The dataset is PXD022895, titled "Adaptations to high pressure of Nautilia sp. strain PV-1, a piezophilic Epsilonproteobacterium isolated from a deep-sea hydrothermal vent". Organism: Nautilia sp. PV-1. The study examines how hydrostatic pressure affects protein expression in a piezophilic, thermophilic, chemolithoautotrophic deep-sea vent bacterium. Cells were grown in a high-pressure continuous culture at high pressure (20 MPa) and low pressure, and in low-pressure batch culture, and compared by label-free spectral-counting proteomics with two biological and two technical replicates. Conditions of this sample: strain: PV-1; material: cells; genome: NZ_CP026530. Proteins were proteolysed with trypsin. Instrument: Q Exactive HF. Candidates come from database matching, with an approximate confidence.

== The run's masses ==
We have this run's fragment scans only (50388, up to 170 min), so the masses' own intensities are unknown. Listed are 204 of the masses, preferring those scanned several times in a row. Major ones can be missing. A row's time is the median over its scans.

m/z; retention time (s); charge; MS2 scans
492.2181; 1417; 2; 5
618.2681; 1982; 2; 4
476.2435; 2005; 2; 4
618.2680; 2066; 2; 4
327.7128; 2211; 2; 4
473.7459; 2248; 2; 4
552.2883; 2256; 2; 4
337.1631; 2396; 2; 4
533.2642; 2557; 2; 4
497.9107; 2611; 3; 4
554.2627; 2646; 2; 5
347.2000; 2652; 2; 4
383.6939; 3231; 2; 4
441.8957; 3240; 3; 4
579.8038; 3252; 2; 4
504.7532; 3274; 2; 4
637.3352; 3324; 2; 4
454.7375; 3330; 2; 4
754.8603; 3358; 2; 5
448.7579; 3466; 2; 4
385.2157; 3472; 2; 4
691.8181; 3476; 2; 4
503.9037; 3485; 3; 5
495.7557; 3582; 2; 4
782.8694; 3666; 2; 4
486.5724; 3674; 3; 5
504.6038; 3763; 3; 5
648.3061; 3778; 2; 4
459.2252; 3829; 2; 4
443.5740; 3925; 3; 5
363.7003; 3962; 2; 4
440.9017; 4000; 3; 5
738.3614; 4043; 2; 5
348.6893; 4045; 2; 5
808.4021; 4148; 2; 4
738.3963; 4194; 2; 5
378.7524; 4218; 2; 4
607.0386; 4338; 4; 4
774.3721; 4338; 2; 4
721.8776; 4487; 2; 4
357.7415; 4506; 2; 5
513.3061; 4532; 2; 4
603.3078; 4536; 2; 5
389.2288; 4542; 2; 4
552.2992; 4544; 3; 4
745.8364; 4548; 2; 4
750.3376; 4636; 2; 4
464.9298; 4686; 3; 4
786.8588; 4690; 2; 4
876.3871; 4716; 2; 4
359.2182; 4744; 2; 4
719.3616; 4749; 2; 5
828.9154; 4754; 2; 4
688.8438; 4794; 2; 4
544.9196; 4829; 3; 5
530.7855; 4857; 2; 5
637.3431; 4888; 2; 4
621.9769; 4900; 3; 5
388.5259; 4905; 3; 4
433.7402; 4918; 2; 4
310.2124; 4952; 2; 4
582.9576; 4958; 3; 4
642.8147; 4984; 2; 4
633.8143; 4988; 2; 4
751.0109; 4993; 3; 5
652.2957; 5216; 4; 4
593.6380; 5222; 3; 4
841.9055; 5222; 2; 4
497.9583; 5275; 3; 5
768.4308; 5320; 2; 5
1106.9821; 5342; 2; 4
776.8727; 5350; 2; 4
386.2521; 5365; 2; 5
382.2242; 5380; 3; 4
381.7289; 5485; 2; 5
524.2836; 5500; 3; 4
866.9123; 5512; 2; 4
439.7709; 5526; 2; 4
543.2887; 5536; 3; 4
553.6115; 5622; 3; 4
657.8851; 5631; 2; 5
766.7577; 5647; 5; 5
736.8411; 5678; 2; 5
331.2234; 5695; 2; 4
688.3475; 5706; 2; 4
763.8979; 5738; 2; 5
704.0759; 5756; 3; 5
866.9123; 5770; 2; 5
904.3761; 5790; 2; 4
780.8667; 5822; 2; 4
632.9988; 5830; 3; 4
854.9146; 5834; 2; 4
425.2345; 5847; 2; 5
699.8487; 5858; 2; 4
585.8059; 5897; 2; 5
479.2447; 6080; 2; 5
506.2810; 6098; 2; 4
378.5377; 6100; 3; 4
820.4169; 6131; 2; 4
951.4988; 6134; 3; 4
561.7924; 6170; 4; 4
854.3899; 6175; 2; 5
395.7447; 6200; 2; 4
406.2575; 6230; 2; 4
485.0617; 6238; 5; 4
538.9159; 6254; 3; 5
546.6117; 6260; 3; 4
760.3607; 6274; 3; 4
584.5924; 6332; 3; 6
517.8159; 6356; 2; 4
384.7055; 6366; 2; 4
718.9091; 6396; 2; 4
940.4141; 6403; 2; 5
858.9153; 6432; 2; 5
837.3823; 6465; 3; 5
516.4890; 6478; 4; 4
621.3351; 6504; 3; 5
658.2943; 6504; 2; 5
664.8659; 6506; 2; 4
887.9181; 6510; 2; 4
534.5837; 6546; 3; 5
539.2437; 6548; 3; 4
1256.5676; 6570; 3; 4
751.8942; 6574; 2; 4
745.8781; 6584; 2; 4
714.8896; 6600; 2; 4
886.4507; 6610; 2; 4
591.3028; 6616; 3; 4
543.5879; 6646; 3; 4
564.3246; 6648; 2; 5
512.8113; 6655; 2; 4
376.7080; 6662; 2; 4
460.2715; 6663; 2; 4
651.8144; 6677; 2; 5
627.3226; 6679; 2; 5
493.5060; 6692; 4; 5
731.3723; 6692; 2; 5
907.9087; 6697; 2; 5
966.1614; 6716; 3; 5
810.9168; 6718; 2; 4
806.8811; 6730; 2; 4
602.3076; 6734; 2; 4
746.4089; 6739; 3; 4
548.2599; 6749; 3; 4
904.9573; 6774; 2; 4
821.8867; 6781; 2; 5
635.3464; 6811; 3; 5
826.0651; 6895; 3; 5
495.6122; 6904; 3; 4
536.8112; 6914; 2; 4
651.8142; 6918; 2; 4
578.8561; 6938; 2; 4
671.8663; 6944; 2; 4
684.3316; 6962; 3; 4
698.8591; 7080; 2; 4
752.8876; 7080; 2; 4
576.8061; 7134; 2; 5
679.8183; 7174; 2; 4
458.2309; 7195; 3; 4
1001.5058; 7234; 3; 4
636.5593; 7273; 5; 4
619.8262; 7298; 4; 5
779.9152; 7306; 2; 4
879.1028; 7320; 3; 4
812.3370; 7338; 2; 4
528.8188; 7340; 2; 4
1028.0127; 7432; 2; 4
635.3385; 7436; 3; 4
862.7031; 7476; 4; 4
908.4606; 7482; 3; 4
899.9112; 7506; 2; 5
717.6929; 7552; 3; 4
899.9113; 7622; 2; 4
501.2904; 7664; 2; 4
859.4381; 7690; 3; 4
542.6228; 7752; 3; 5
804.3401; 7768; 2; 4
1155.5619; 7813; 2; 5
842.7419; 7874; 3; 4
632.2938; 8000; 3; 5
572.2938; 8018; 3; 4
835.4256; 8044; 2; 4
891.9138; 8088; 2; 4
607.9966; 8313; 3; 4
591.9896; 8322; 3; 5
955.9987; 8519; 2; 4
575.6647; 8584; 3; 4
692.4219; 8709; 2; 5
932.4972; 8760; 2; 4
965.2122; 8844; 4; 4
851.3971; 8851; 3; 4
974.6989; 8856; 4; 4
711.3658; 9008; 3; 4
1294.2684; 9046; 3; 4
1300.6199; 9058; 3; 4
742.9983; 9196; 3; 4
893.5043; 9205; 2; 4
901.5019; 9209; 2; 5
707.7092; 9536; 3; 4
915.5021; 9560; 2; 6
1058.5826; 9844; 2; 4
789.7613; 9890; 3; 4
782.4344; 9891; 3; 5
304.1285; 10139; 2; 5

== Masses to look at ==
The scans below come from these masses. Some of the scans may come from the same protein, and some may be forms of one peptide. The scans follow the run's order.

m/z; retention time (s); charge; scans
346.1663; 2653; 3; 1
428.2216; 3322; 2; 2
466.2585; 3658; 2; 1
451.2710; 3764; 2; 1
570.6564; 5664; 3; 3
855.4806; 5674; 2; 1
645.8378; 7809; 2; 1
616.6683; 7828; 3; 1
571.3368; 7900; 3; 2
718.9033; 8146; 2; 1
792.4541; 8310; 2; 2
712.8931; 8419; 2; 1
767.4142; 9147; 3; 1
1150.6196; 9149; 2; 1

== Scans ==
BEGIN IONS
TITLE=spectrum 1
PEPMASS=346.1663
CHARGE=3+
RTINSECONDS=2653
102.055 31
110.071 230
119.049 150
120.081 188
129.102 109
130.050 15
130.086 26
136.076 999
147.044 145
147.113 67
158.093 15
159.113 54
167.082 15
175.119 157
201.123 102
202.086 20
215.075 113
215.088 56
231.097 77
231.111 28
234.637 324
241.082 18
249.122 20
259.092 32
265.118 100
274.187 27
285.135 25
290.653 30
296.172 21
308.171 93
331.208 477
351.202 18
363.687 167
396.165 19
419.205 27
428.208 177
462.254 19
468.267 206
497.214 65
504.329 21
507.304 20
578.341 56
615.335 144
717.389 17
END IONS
Ions assigned: 175.119 [y1] | 274.187 [y2] | 331.208 [y3] | 468.267 [y4] | 234.637 [y4 2+] | 615.335 [y5] | 308.171 [y5 2+] | 158.093 [y1-NH3] | 363.687 [y6-H2O 2+] | 428.208 [y7-H2O 2+] | 265.118 [a2] | 231.097 [internal-EE-CO] | 241.082 [internal-EE-H2O] | 259.092 [internal-EE] | 285.135 [internal-FH] | 102.055 [immonium E] | 110.071 [immonium H] | 120.081 [immonium F] | 136.076 [immonium Y]
Possible sequences:
1. YEEFHGVR | 99%
Protein: Chaperone protein ClpB (NAMH_0608, B9L8R6, Nautilia profundicola)

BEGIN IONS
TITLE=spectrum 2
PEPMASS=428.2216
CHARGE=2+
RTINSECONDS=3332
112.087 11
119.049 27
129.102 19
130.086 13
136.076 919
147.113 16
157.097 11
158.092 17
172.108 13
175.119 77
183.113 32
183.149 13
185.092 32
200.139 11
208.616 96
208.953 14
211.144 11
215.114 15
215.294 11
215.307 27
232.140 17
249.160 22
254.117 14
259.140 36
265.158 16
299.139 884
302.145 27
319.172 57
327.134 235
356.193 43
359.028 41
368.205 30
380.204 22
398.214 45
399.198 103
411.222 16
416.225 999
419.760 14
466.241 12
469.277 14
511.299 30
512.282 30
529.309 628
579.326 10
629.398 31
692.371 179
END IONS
Ions assigned: 175.119 [y1] | 232.140 [y2] | 319.172 [y3] | 416.225 [y4] | 208.616 [y4 2+] | 529.309 [y5] | 265.158 [y5 2+] | 692.371 [y6] | 327.134 [b2] | 158.092 [y1-NH3] | 215.114 [y2-NH3] | 302.145 [y3-NH3] | 398.214 [y4-H2O] | 399.198 [y4-NH3] | 511.299 [y5-H2O] | 512.282 [y5-NH3] | 299.139 [a2] | 157.097 [internal-PS-CO] | 183.149 [internal-LP-CO] | 185.092 [internal-PS] | 211.144 [internal-LP] | 112.087 [immonium R-NH3] | 136.076 [immonium Y]
Possible sequences:
1. YYLPSGR | 99%
Protein: Tail-specific protease (NAMH_0652, B9L8V6, Nautilia profundicola)

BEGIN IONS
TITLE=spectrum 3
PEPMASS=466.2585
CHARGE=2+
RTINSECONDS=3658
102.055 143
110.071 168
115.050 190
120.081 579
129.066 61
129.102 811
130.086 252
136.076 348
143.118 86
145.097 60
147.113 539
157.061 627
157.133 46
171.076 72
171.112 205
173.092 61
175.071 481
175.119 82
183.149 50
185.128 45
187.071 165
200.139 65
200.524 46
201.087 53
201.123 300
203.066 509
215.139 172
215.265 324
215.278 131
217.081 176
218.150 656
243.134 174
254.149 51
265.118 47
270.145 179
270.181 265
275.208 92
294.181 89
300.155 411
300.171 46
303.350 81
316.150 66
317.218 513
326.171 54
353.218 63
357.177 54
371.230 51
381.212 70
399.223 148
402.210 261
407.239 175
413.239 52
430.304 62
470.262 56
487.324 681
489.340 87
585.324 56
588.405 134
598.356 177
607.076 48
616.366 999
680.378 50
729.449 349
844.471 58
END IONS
Ions assigned: 147.113 [y1] | 218.150 [y2] | 317.218 [y3] | 430.304 [y4] | 487.324 [y5] | 616.366 [y6] | 729.449 [y7] | 844.471 [y8] | 203.066 [b2] | 316.150 [b3] | 129.102 [y1-H2O] | 130.086 [y1-NH3] | 200.139 [y2-H2O] | 201.123 [y2-NH3] | 598.356 [y6-H2O] | 300.171 [y6-NH3 2+] | 175.071 [a2] | 143.118 [internal-GI-CO] | 171.112 [internal-GI] | 187.071 [internal-EG] | 215.139 [internal-IE-CO] | 243.134 [internal-IE] | 270.181 [internal-GIV] | 300.155 [internal-IEG] | 399.223 [internal-EGIV] | 413.239 [internal-IEGI] | 102.055 [immonium E]
Possible sequences:
1. SDIEGIVAK | 99%
Protein: Chaperone protein ClpB (NAMH_0608, B9L8R6, Nautilia profundicola)

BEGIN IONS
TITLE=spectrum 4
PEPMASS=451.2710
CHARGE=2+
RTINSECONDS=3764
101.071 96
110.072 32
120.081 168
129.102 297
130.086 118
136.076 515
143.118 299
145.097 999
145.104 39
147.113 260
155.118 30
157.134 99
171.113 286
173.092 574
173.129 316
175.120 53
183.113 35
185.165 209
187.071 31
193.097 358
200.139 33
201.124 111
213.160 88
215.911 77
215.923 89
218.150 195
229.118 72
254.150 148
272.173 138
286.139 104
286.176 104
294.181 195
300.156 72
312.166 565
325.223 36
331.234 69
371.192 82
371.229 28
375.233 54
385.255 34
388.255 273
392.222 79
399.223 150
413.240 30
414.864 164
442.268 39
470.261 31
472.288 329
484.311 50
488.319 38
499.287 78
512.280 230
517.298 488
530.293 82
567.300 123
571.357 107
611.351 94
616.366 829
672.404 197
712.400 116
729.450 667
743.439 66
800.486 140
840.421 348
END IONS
Ions assigned: 147.113 [y1] | 218.150 [y2] | 331.234 [y3] | 388.255 [y4] | 517.298 [y5] | 616.366 [y6] | 729.450 [y7] | 800.486 [y8] | 173.092 [b2] | 286.176 [b3] | 129.102 [y1-H2O] | 130.086 [y1-NH3] | 200.139 [y2-H2O] | 201.124 [y2-NH3] | 371.229 [y4-NH3] | 499.287 [y5-H2O] | 145.097 [a2] | 442.268 [prec-H2O 2+] | 143.118 [internal-GL-CO] | 171.113 [internal-GL] | 185.165 [internal-IV-CO] | 187.071 [internal-EG] | 213.160 [internal-IV] | 229.118 [internal-VE] | 286.139 [internal-VEG] | 300.156 [internal-EGL] | 371.192 [internal-EGLA] | 399.223 [internal-IVEG] | 413.240 [internal-AIVE]
Possible sequences:
1. TAIVEGLAK | 99%
Protein: Chaperone protein ClpB (NAMH_0608, B9L8R6, Nautilia profundicola)

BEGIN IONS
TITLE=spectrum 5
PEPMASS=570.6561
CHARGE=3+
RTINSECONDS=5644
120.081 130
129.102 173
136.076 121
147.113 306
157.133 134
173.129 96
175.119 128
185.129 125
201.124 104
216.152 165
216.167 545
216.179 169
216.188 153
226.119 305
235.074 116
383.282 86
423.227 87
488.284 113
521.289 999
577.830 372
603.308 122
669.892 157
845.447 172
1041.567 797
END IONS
Ions assigned: 175.119 [y1] | 488.284 [y4] | 603.308 [y5] | 845.447 [y7] | 423.227 [y7 2+] | 1041.567 [y9] | 521.289 [y9 2+] | 577.830 [y10 2+] | 669.892 [y12 2+] | 226.119 [b3-H2O] | 157.133 [internal-AI-CO] | 185.129 [internal-AI]
Possible sequences:
1. GSVQAILPVNKDEAIR | 90%
Protein: Tail-specific protease (NAMH_0652, B9L8V6, Nautilia profundicola)

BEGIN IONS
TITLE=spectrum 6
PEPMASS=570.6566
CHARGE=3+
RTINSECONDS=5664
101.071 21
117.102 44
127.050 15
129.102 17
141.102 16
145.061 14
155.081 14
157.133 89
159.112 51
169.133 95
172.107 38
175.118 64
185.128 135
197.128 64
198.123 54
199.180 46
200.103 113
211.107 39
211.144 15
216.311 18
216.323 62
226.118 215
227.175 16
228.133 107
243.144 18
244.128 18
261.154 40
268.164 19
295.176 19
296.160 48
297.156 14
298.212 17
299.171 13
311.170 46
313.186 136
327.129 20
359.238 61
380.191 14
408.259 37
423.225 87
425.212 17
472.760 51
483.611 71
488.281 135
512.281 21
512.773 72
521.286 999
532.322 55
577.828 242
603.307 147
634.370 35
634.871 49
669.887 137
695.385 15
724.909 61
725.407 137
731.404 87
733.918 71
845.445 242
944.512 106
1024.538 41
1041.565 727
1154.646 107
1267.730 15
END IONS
Same precursor as scan 5 and at about the same time. Recurring here: that scan's y4, y5, y7, y7 2+, y9, y9 2+, y10 2+ and y12 2+.
Ions assigned: 175.118 [y1] | 359.238 [y3] | 488.281 [y4] | 603.307 [y5] | 731.404 [y6] | 845.445 [y7] | 423.225 [y7 2+] | 944.512 [y8] | 472.760 [y8 2+] | 1041.565 [y9] | 521.286 [y9 2+] | 1154.646 [y10] | 577.828 [y10 2+] | 1267.730 [y11] | 634.370 [y11 2+] | 669.887 [y12 2+] | 733.918 [y13 2+] | 145.061 [b2] | 244.128 [b3] | 1024.538 [y9-NH3] | 512.281 [y9-H2O 2+] | 512.773 [y9-NH3 2+] | 724.909 [y13-H2O 2+] | 725.407 [y13-NH3 2+] | 127.050 [b2-H2O] | 226.118 [b3-H2O] | 425.212 [b5-H2O] | 157.133 [internal-AI-CO] | 169.133 [internal-PV-CO] | 172.107 [internal-QA-CO] | 185.128 [internal-AI] | 197.128 [internal-PV] | 199.180 [internal-IL-CO] | 200.103 [internal-QA] | 211.144 [internal-LP] | 227.175 [internal-IL] | 228.133 [internal-VQ] | 243.144 [internal-NK] | 298.212 [internal-AIL] | 299.171 [internal-VQA] | 311.170 [internal-PVN] | 313.186 [internal-QAI] | 101.071 [immonium Q] | 634.871 [y11 2+ isotope]
Possible sequences:
1. GSVQAILPVNKDEAIR | 99%
Protein: Tail-specific protease (NAMH_0652, B9L8V6, Nautilia profundicola)

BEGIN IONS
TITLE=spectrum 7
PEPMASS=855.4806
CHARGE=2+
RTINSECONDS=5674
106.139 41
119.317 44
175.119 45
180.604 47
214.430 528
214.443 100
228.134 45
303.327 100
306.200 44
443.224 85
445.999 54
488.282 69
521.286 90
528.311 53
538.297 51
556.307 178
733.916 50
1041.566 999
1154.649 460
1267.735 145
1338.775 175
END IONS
Same neutral mass as scan 5, in a different charge state. Shared peaks include that scan's y1, y4, y9 and y9 2+.
Ions assigned: 175.119 [y1] | 488.282 [y4] | 1041.566 [y9] | 521.286 [y9 2+] | 1154.649 [y10] | 1267.735 [y11] | 1338.775 [y12] | 733.916 [y13 2+] | 443.224 [b5] | 556.307 [b6] | 538.297 [b6-H2O] | 528.311 [a6] | 228.134 [internal-VQ]
Possible sequences:
1. GSVQAILPVNKDEAIR | 90%
Protein: Tail-specific protease (NAMH_0652, B9L8V6, Nautilia profundicola)

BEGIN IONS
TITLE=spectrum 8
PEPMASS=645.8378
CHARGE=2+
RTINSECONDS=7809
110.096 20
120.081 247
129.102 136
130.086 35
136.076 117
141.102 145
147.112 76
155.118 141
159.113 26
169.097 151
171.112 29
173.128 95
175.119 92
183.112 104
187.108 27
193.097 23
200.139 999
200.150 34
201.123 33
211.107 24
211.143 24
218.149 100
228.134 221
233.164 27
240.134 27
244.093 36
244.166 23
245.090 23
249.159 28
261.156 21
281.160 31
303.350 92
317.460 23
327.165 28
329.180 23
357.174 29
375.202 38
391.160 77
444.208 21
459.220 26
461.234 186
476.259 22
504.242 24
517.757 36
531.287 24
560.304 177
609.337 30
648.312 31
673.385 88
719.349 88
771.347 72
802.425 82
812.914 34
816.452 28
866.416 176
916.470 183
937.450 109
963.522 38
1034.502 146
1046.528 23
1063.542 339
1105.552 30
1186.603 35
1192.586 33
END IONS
Ions assigned: 147.112 [y1] | 218.149 [y2] | 461.234 [y4] | 560.304 [y5] | 673.385 [y6] | 802.425 [y7] | 916.470 [y8] | 1063.542 [y9] | 228.134 [b2] | 375.202 [b3] | 129.102 [y1-H2O] | 130.086 [y1-NH3] | 201.123 [y2-NH3] | 329.180 [y3-H2O] | 444.208 [y4-NH3] | 211.107 [b2-NH3] | 200.139 [a2] | 244.093 [internal-NE] | 357.174 [internal-NEI] | 391.160 [internal-FNE] | 504.242 [internal-IFNE] | 120.081 [immonium F]
Possible sequences:
1. NIFNEIVNEAK | 99%
Protein: Chaperone protein ClpB (NAMH_0608, B9L8R6, Nautilia profundicola)

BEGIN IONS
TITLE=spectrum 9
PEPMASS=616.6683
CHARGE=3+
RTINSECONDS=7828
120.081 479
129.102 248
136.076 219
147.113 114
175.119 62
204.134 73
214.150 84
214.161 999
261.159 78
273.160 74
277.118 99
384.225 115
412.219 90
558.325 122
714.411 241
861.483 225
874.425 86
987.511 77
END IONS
Ions assigned: 147.113 [y1] | 204.134 [y2] | 558.325 [y6] | 714.411 [y8] | 861.483 [y9] | 874.425 [b8] | 987.511 [b9] | 129.102 [y1-H2O] | 261.159 [internal-FL] | 412.219 [internal-PTGVG] | 120.081 [immonium F]
Possible sequences:
1. EDKPIGSFLFVGPTGVGK | 90%
Protein: Chaperone protein ClpB (NAMH_0608, B9L8R6, Nautilia profundicola)

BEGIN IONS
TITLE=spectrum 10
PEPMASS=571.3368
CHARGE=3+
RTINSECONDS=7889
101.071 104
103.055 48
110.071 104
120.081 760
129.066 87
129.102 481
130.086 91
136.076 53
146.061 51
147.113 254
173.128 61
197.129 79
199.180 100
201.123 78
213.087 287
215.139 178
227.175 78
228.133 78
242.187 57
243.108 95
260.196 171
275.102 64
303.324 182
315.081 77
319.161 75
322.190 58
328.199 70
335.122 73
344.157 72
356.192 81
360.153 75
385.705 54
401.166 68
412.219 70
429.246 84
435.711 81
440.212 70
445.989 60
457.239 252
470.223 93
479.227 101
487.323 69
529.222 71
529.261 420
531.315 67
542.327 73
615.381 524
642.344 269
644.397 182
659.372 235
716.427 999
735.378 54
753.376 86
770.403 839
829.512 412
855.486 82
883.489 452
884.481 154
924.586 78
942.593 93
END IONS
Ions assigned: 147.113 [y1] | 260.196 [y2] | 487.323 [y4] | 615.381 [y6] | 716.427 [y7] | 829.512 [y8] | 942.593 [y9] | 242.187 [b2] | 529.261 [b5] | 642.344 [b6] | 770.403 [b7] | 385.705 [b7 2+] | 883.489 [b8] | 129.102 [y1-H2O] | 130.086 [y1-NH3] | 924.586 [y9-H2O] | 753.376 [b7-NH3] | 855.486 [a8] | 129.066 [internal-GA] | 197.129 [internal-LT-H2O] | 199.180 [internal-LL-CO] | 215.139 [internal-LT] | 227.175 [internal-LL] | 228.133 [internal-NI] | 243.108 [internal-GAN] | 344.157 [internal-TGAN] | 356.192 [internal-GANI] | 401.166 [internal-IDGD] | 101.071 [immonium Q]
Possible sequences:
1. KIDGDLQLLTGANILK | 99%
Protein: Tail-specific protease (NAMH_0652, B9L8V6, Nautilia profundicola)

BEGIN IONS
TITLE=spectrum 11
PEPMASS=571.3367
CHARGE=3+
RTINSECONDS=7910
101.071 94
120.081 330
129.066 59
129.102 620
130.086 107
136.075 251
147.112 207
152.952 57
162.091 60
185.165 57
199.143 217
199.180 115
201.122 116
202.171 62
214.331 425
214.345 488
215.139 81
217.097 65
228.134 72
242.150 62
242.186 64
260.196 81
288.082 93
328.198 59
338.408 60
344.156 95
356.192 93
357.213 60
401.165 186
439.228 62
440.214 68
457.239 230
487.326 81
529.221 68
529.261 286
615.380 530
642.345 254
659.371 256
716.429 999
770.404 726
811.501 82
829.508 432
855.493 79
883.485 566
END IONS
The same precursor as scan 10 and at about the same time. The peaks in common include that scan's b7, b8, y1, y2, y4, y6, y7 and y8.
Ions assigned: 147.112 [y1] | 260.196 [y2] | 487.326 [y4] | 615.380 [y6] | 716.429 [y7] | 829.508 [y8] | 242.186 [b2] | 357.213 [b3] | 529.261 [b5] | 642.345 [b6] | 770.404 [b7] | 883.485 [b8] | 129.102 [y1-H2O] | 130.086 [y1-NH3] | 811.501 [y8-H2O] | 855.493 [a8] | 129.066 [internal-GA] | 215.139 [internal-LT] | 228.134 [internal-NI] | 242.150 [internal-LQ] | 288.082 [internal-DGD] | 344.156 [internal-TGAN] | 356.192 [internal-GANI] | 401.165 [internal-IDGD] | 101.071 [immonium Q]
Possible sequences:
1. KIDGDLQLLTGANILK | 99%
Protein: Tail-specific protease (NAMH_0652, B9L8V6, Nautilia profundicola)

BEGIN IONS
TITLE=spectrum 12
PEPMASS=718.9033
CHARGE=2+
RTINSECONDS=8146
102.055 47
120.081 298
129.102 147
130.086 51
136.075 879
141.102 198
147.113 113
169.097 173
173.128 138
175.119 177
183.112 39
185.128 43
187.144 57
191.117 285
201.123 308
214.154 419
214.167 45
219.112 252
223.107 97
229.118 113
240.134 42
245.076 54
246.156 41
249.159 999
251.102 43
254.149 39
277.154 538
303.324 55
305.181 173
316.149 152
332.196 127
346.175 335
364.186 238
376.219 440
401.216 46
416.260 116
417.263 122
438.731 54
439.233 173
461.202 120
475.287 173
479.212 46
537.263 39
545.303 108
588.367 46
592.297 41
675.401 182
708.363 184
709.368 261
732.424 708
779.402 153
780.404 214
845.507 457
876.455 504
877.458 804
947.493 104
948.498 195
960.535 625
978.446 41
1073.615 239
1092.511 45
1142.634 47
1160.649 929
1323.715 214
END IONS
Ions assigned: 147.113 [y1] | 305.181 [y3] | 376.219 [y4] | 475.287 [y5] | 588.367 [y6] | 675.401 [y7] | 732.424 [y8] | 845.507 [y9] | 960.535 [y10] | 1073.615 [y11] | 1160.649 [y12] | 1323.715 [y13] | 277.154 [b2] | 364.186 [b3] | 592.297 [b5] | 129.102 [y1-H2O] | 130.086 [y1-NH3] | 1142.634 [y12-H2O] | 346.175 [b3-H2O] | 249.159 [a2] | 173.128 [internal-SL-CO] | 183.112 [internal-SL-H2O] | 201.123 [internal-SL] | 223.107 [internal-YS-CO] | 229.118 [internal-LD] | 251.102 [internal-YS] | 316.149 [internal-SLD] | 479.212 [internal-YSLD] | 136.075 [immonium Y]
Possible sequences:
1. IYSLDLGSLVAGTK | 99%
Protein: Chaperone protein ClpB (NAMH_0608, B9L8R6, Nautilia profundicola)

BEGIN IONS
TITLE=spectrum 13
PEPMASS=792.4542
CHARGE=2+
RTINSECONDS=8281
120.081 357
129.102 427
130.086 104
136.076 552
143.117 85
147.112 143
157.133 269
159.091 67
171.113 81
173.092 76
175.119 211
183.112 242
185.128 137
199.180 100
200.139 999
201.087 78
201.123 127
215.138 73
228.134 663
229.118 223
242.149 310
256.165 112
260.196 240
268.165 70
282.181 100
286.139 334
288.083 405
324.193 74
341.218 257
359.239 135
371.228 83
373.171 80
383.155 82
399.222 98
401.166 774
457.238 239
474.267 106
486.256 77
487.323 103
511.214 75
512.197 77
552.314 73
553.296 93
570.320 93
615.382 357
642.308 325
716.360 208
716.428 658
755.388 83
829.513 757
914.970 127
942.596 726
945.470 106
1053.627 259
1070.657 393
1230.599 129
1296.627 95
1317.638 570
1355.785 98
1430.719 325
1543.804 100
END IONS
Compared with scan 11, the neutral mass is about 128.09 Da lighter. Shared peaks include that scan's y1, y2, y4, y6, y7 and y8. Shifted by that mass: scan 11's b3 to 229.118 (b2 here), b5 to 401.166 (b4 here), b7 to 642.308 (b6 here), b8 to 755.388 (b7 here).
Ions assigned: 147.112 [y1] | 260.196 [y2] | 487.323 [y4] | 615.382 [y6] | 716.428 [y7] | 829.513 [y8] | 942.596 [y9] | 1070.657 [y10] | 1355.785 [y13] | 229.118 [b2] | 286.139 [b3] | 401.166 [b4] | 642.308 [b6] | 755.388 [b7] | 129.102 [y1-H2O] | 130.086 [y1-NH3] | 1053.627 [y10-NH3] | 383.155 [b4-H2O] | 201.123 [a2] | 373.171 [a4] | 200.139 [internal-NI-CO] | 215.138 [internal-LT] | 228.134 [internal-NI] | 242.149 [internal-LQ] | 288.083 [internal-DGD] | 341.218 [internal-NIL]
Possible sequences:
1. IDGDLQLLTGANILK | 99%
Protein: Tail-specific protease (NAMH_0652, B9L8V6, Nautilia profundicola)

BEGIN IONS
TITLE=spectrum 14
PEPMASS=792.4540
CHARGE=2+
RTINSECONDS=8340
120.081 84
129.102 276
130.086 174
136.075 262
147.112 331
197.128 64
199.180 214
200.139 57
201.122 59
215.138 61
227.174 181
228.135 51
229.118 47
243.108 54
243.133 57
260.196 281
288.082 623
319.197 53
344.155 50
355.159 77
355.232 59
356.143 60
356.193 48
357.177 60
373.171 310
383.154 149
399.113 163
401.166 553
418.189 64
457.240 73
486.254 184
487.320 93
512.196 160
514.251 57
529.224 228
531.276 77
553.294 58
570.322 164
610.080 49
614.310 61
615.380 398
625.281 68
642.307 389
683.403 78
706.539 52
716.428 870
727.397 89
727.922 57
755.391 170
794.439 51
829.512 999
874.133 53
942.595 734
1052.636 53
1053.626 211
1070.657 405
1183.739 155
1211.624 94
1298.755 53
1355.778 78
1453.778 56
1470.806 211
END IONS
The same precursor as scan 13. The peaks in common include scan 13's y2, y4, y6, y7, y8, y9, y10 and y13.
Ions assigned: 147.112 [y1] | 260.196 [y2] | 487.320 [y4] | 615.380 [y6] | 716.428 [y7] | 829.512 [y8] | 942.595 [y9] | 1070.657 [y10] | 1183.739 [y11] | 1298.755 [y12] | 1355.778 [y13] | 1470.806 [y14] | 229.118 [b2] | 401.166 [b4] | 514.251 [b5] | 642.307 [b6] | 755.391 [b7] | 1211.624 [b12] | 129.102 [y1-H2O] | 130.086 [y1-NH3] | 1052.636 [y10-H2O] | 1053.626 [y10-NH3] | 1453.778 [y14-NH3] | 727.397 [y14-NH3 2+] | 383.154 [b4-H2O] | 625.281 [b6-NH3] | 201.122 [a2] | 373.171 [a4] | 486.254 [a5] | 614.310 [a6] | 197.128 [internal-LT-H2O] | 199.180 [internal-LL-CO] | 200.139 [internal-NI-CO] | 215.138 [internal-LT] | 227.174 [internal-LL] | 228.135 [internal-NI] | 243.108 [internal-GAN] | 288.082 [internal-DGD] | 344.155 [internal-TGAN] | 355.232 [internal-LQL] | 356.193 [internal-GANI] | 357.177 [internal-DLQ]
Possible sequences:
1. IDGDLQLLTGANILK | 99%
Protein: Tail-specific protease (NAMH_0652, B9L8V6, Nautilia profundicola)

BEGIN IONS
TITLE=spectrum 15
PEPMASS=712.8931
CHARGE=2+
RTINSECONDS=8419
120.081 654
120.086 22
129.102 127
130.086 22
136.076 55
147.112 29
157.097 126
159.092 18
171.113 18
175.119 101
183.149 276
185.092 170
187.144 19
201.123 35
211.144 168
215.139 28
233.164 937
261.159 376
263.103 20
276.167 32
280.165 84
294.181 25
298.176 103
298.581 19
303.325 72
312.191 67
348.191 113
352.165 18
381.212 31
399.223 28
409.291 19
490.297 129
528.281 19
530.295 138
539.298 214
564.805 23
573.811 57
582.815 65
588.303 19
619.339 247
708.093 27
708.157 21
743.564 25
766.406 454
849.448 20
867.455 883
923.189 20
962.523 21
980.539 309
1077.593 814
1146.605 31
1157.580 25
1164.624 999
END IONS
Ions assigned: 175.119 [y1] | 276.167 [y2] | 490.297 [y4] | 619.339 [y5] | 766.406 [y6] | 867.455 [y7] | 980.539 [y8] | 1077.593 [y9] | 539.298 [y9 2+] | 1164.624 [y10] | 582.815 [y10 2+] | 261.159 [b2] | 348.191 [b3] | 849.448 [y7-H2O] | 962.523 [y8-H2O] | 530.295 [y9-H2O 2+] | 1146.605 [y10-H2O] | 573.811 [y10-H2O 2+] | 233.164 [a2] | 157.097 [internal-SP-CO] | 183.149 [internal-PL-CO] | 185.092 [internal-SP] | 187.144 [internal-LT-CO] | 201.123 [internal-IS] | 211.144 [internal-PL] | 215.139 [internal-LT] | 280.165 [internal-ISP-H2O] | 294.181 [internal-PLT-H2O] | 298.176 [internal-ISP] | 312.191 [internal-PLT] | 399.223 [internal-SPLT] | 588.303 [internal-PLTFE] | 120.081 [immonium F]
Possible sequences:
1. FISPLTFETLTR | 99%
Protein: Coenzyme A biosynthesis bifunctional protein CoaBC (coaBC, B9LAA2, Nautilia profundicola)

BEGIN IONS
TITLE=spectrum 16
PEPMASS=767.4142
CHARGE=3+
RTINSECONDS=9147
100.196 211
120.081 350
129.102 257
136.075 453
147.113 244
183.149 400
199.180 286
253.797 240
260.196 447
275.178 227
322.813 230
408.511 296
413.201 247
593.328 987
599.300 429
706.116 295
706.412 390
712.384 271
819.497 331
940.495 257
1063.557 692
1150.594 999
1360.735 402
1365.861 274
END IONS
Ions assigned: none
Possible sequences: none found

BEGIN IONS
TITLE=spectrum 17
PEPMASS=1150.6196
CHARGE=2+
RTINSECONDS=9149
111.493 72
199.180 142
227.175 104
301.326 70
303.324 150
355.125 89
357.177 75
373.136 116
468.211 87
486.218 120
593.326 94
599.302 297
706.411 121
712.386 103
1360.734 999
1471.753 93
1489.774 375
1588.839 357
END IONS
Ions assigned: none
Possible sequences: none found

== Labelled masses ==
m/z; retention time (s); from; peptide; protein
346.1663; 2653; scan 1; YEEFHGVR; Chaperone protein ClpB (B9L8R6)
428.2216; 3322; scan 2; YYLPSGR; Tail-specific protease (B9L8V6)
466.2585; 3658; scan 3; SDIEGIVAK; Chaperone protein ClpB (B9L8R6)
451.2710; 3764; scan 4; TAIVEGLAK; Chaperone protein ClpB (B9L8R6)
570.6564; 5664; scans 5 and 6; GSVQAILPVNKDEAIR; Tail-specific protease (B9L8V6)
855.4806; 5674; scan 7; GSVQAILPVNKDEAIR; Tail-specific protease (B9L8V6)
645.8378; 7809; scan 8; NIFNEIVNEAK; Chaperone protein ClpB (B9L8R6)
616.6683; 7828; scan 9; EDKPIGSFLFVGPTGVGK; Chaperone protein ClpB (B9L8R6)
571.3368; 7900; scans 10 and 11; KIDGDLQLLTGANILK; Tail-specific protease (B9L8V6)
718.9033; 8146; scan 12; IYSLDLGSLVAGTK; Chaperone protein ClpB (B9L8R6)
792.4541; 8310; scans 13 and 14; IDGDLQLLTGANILK; Tail-specific protease (B9L8V6)
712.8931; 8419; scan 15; FISPLTFETLTR; coaBC
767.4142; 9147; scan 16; unknown; -
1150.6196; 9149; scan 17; unknown; -

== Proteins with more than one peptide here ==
- Scans 1, 3, 4, 8, 9 and 12: 6 peptides of Chaperone protein ClpB (NAMH_0608, B9L8R6, Nautilia profundicola). These scans cover residues 9-19, 202-210, 226-239, 346-353, 401-409 and 461-478 of its 720 residues.
- Scans 2, 5, 6, 7, 10, 11, 13 and 14: 4 peptides of Tail-specific protease (NAMH_0652, B9L8V6, Nautilia profundicola). These scans cover residues 307-322, 328-334 and 392-407 of its 416 residues.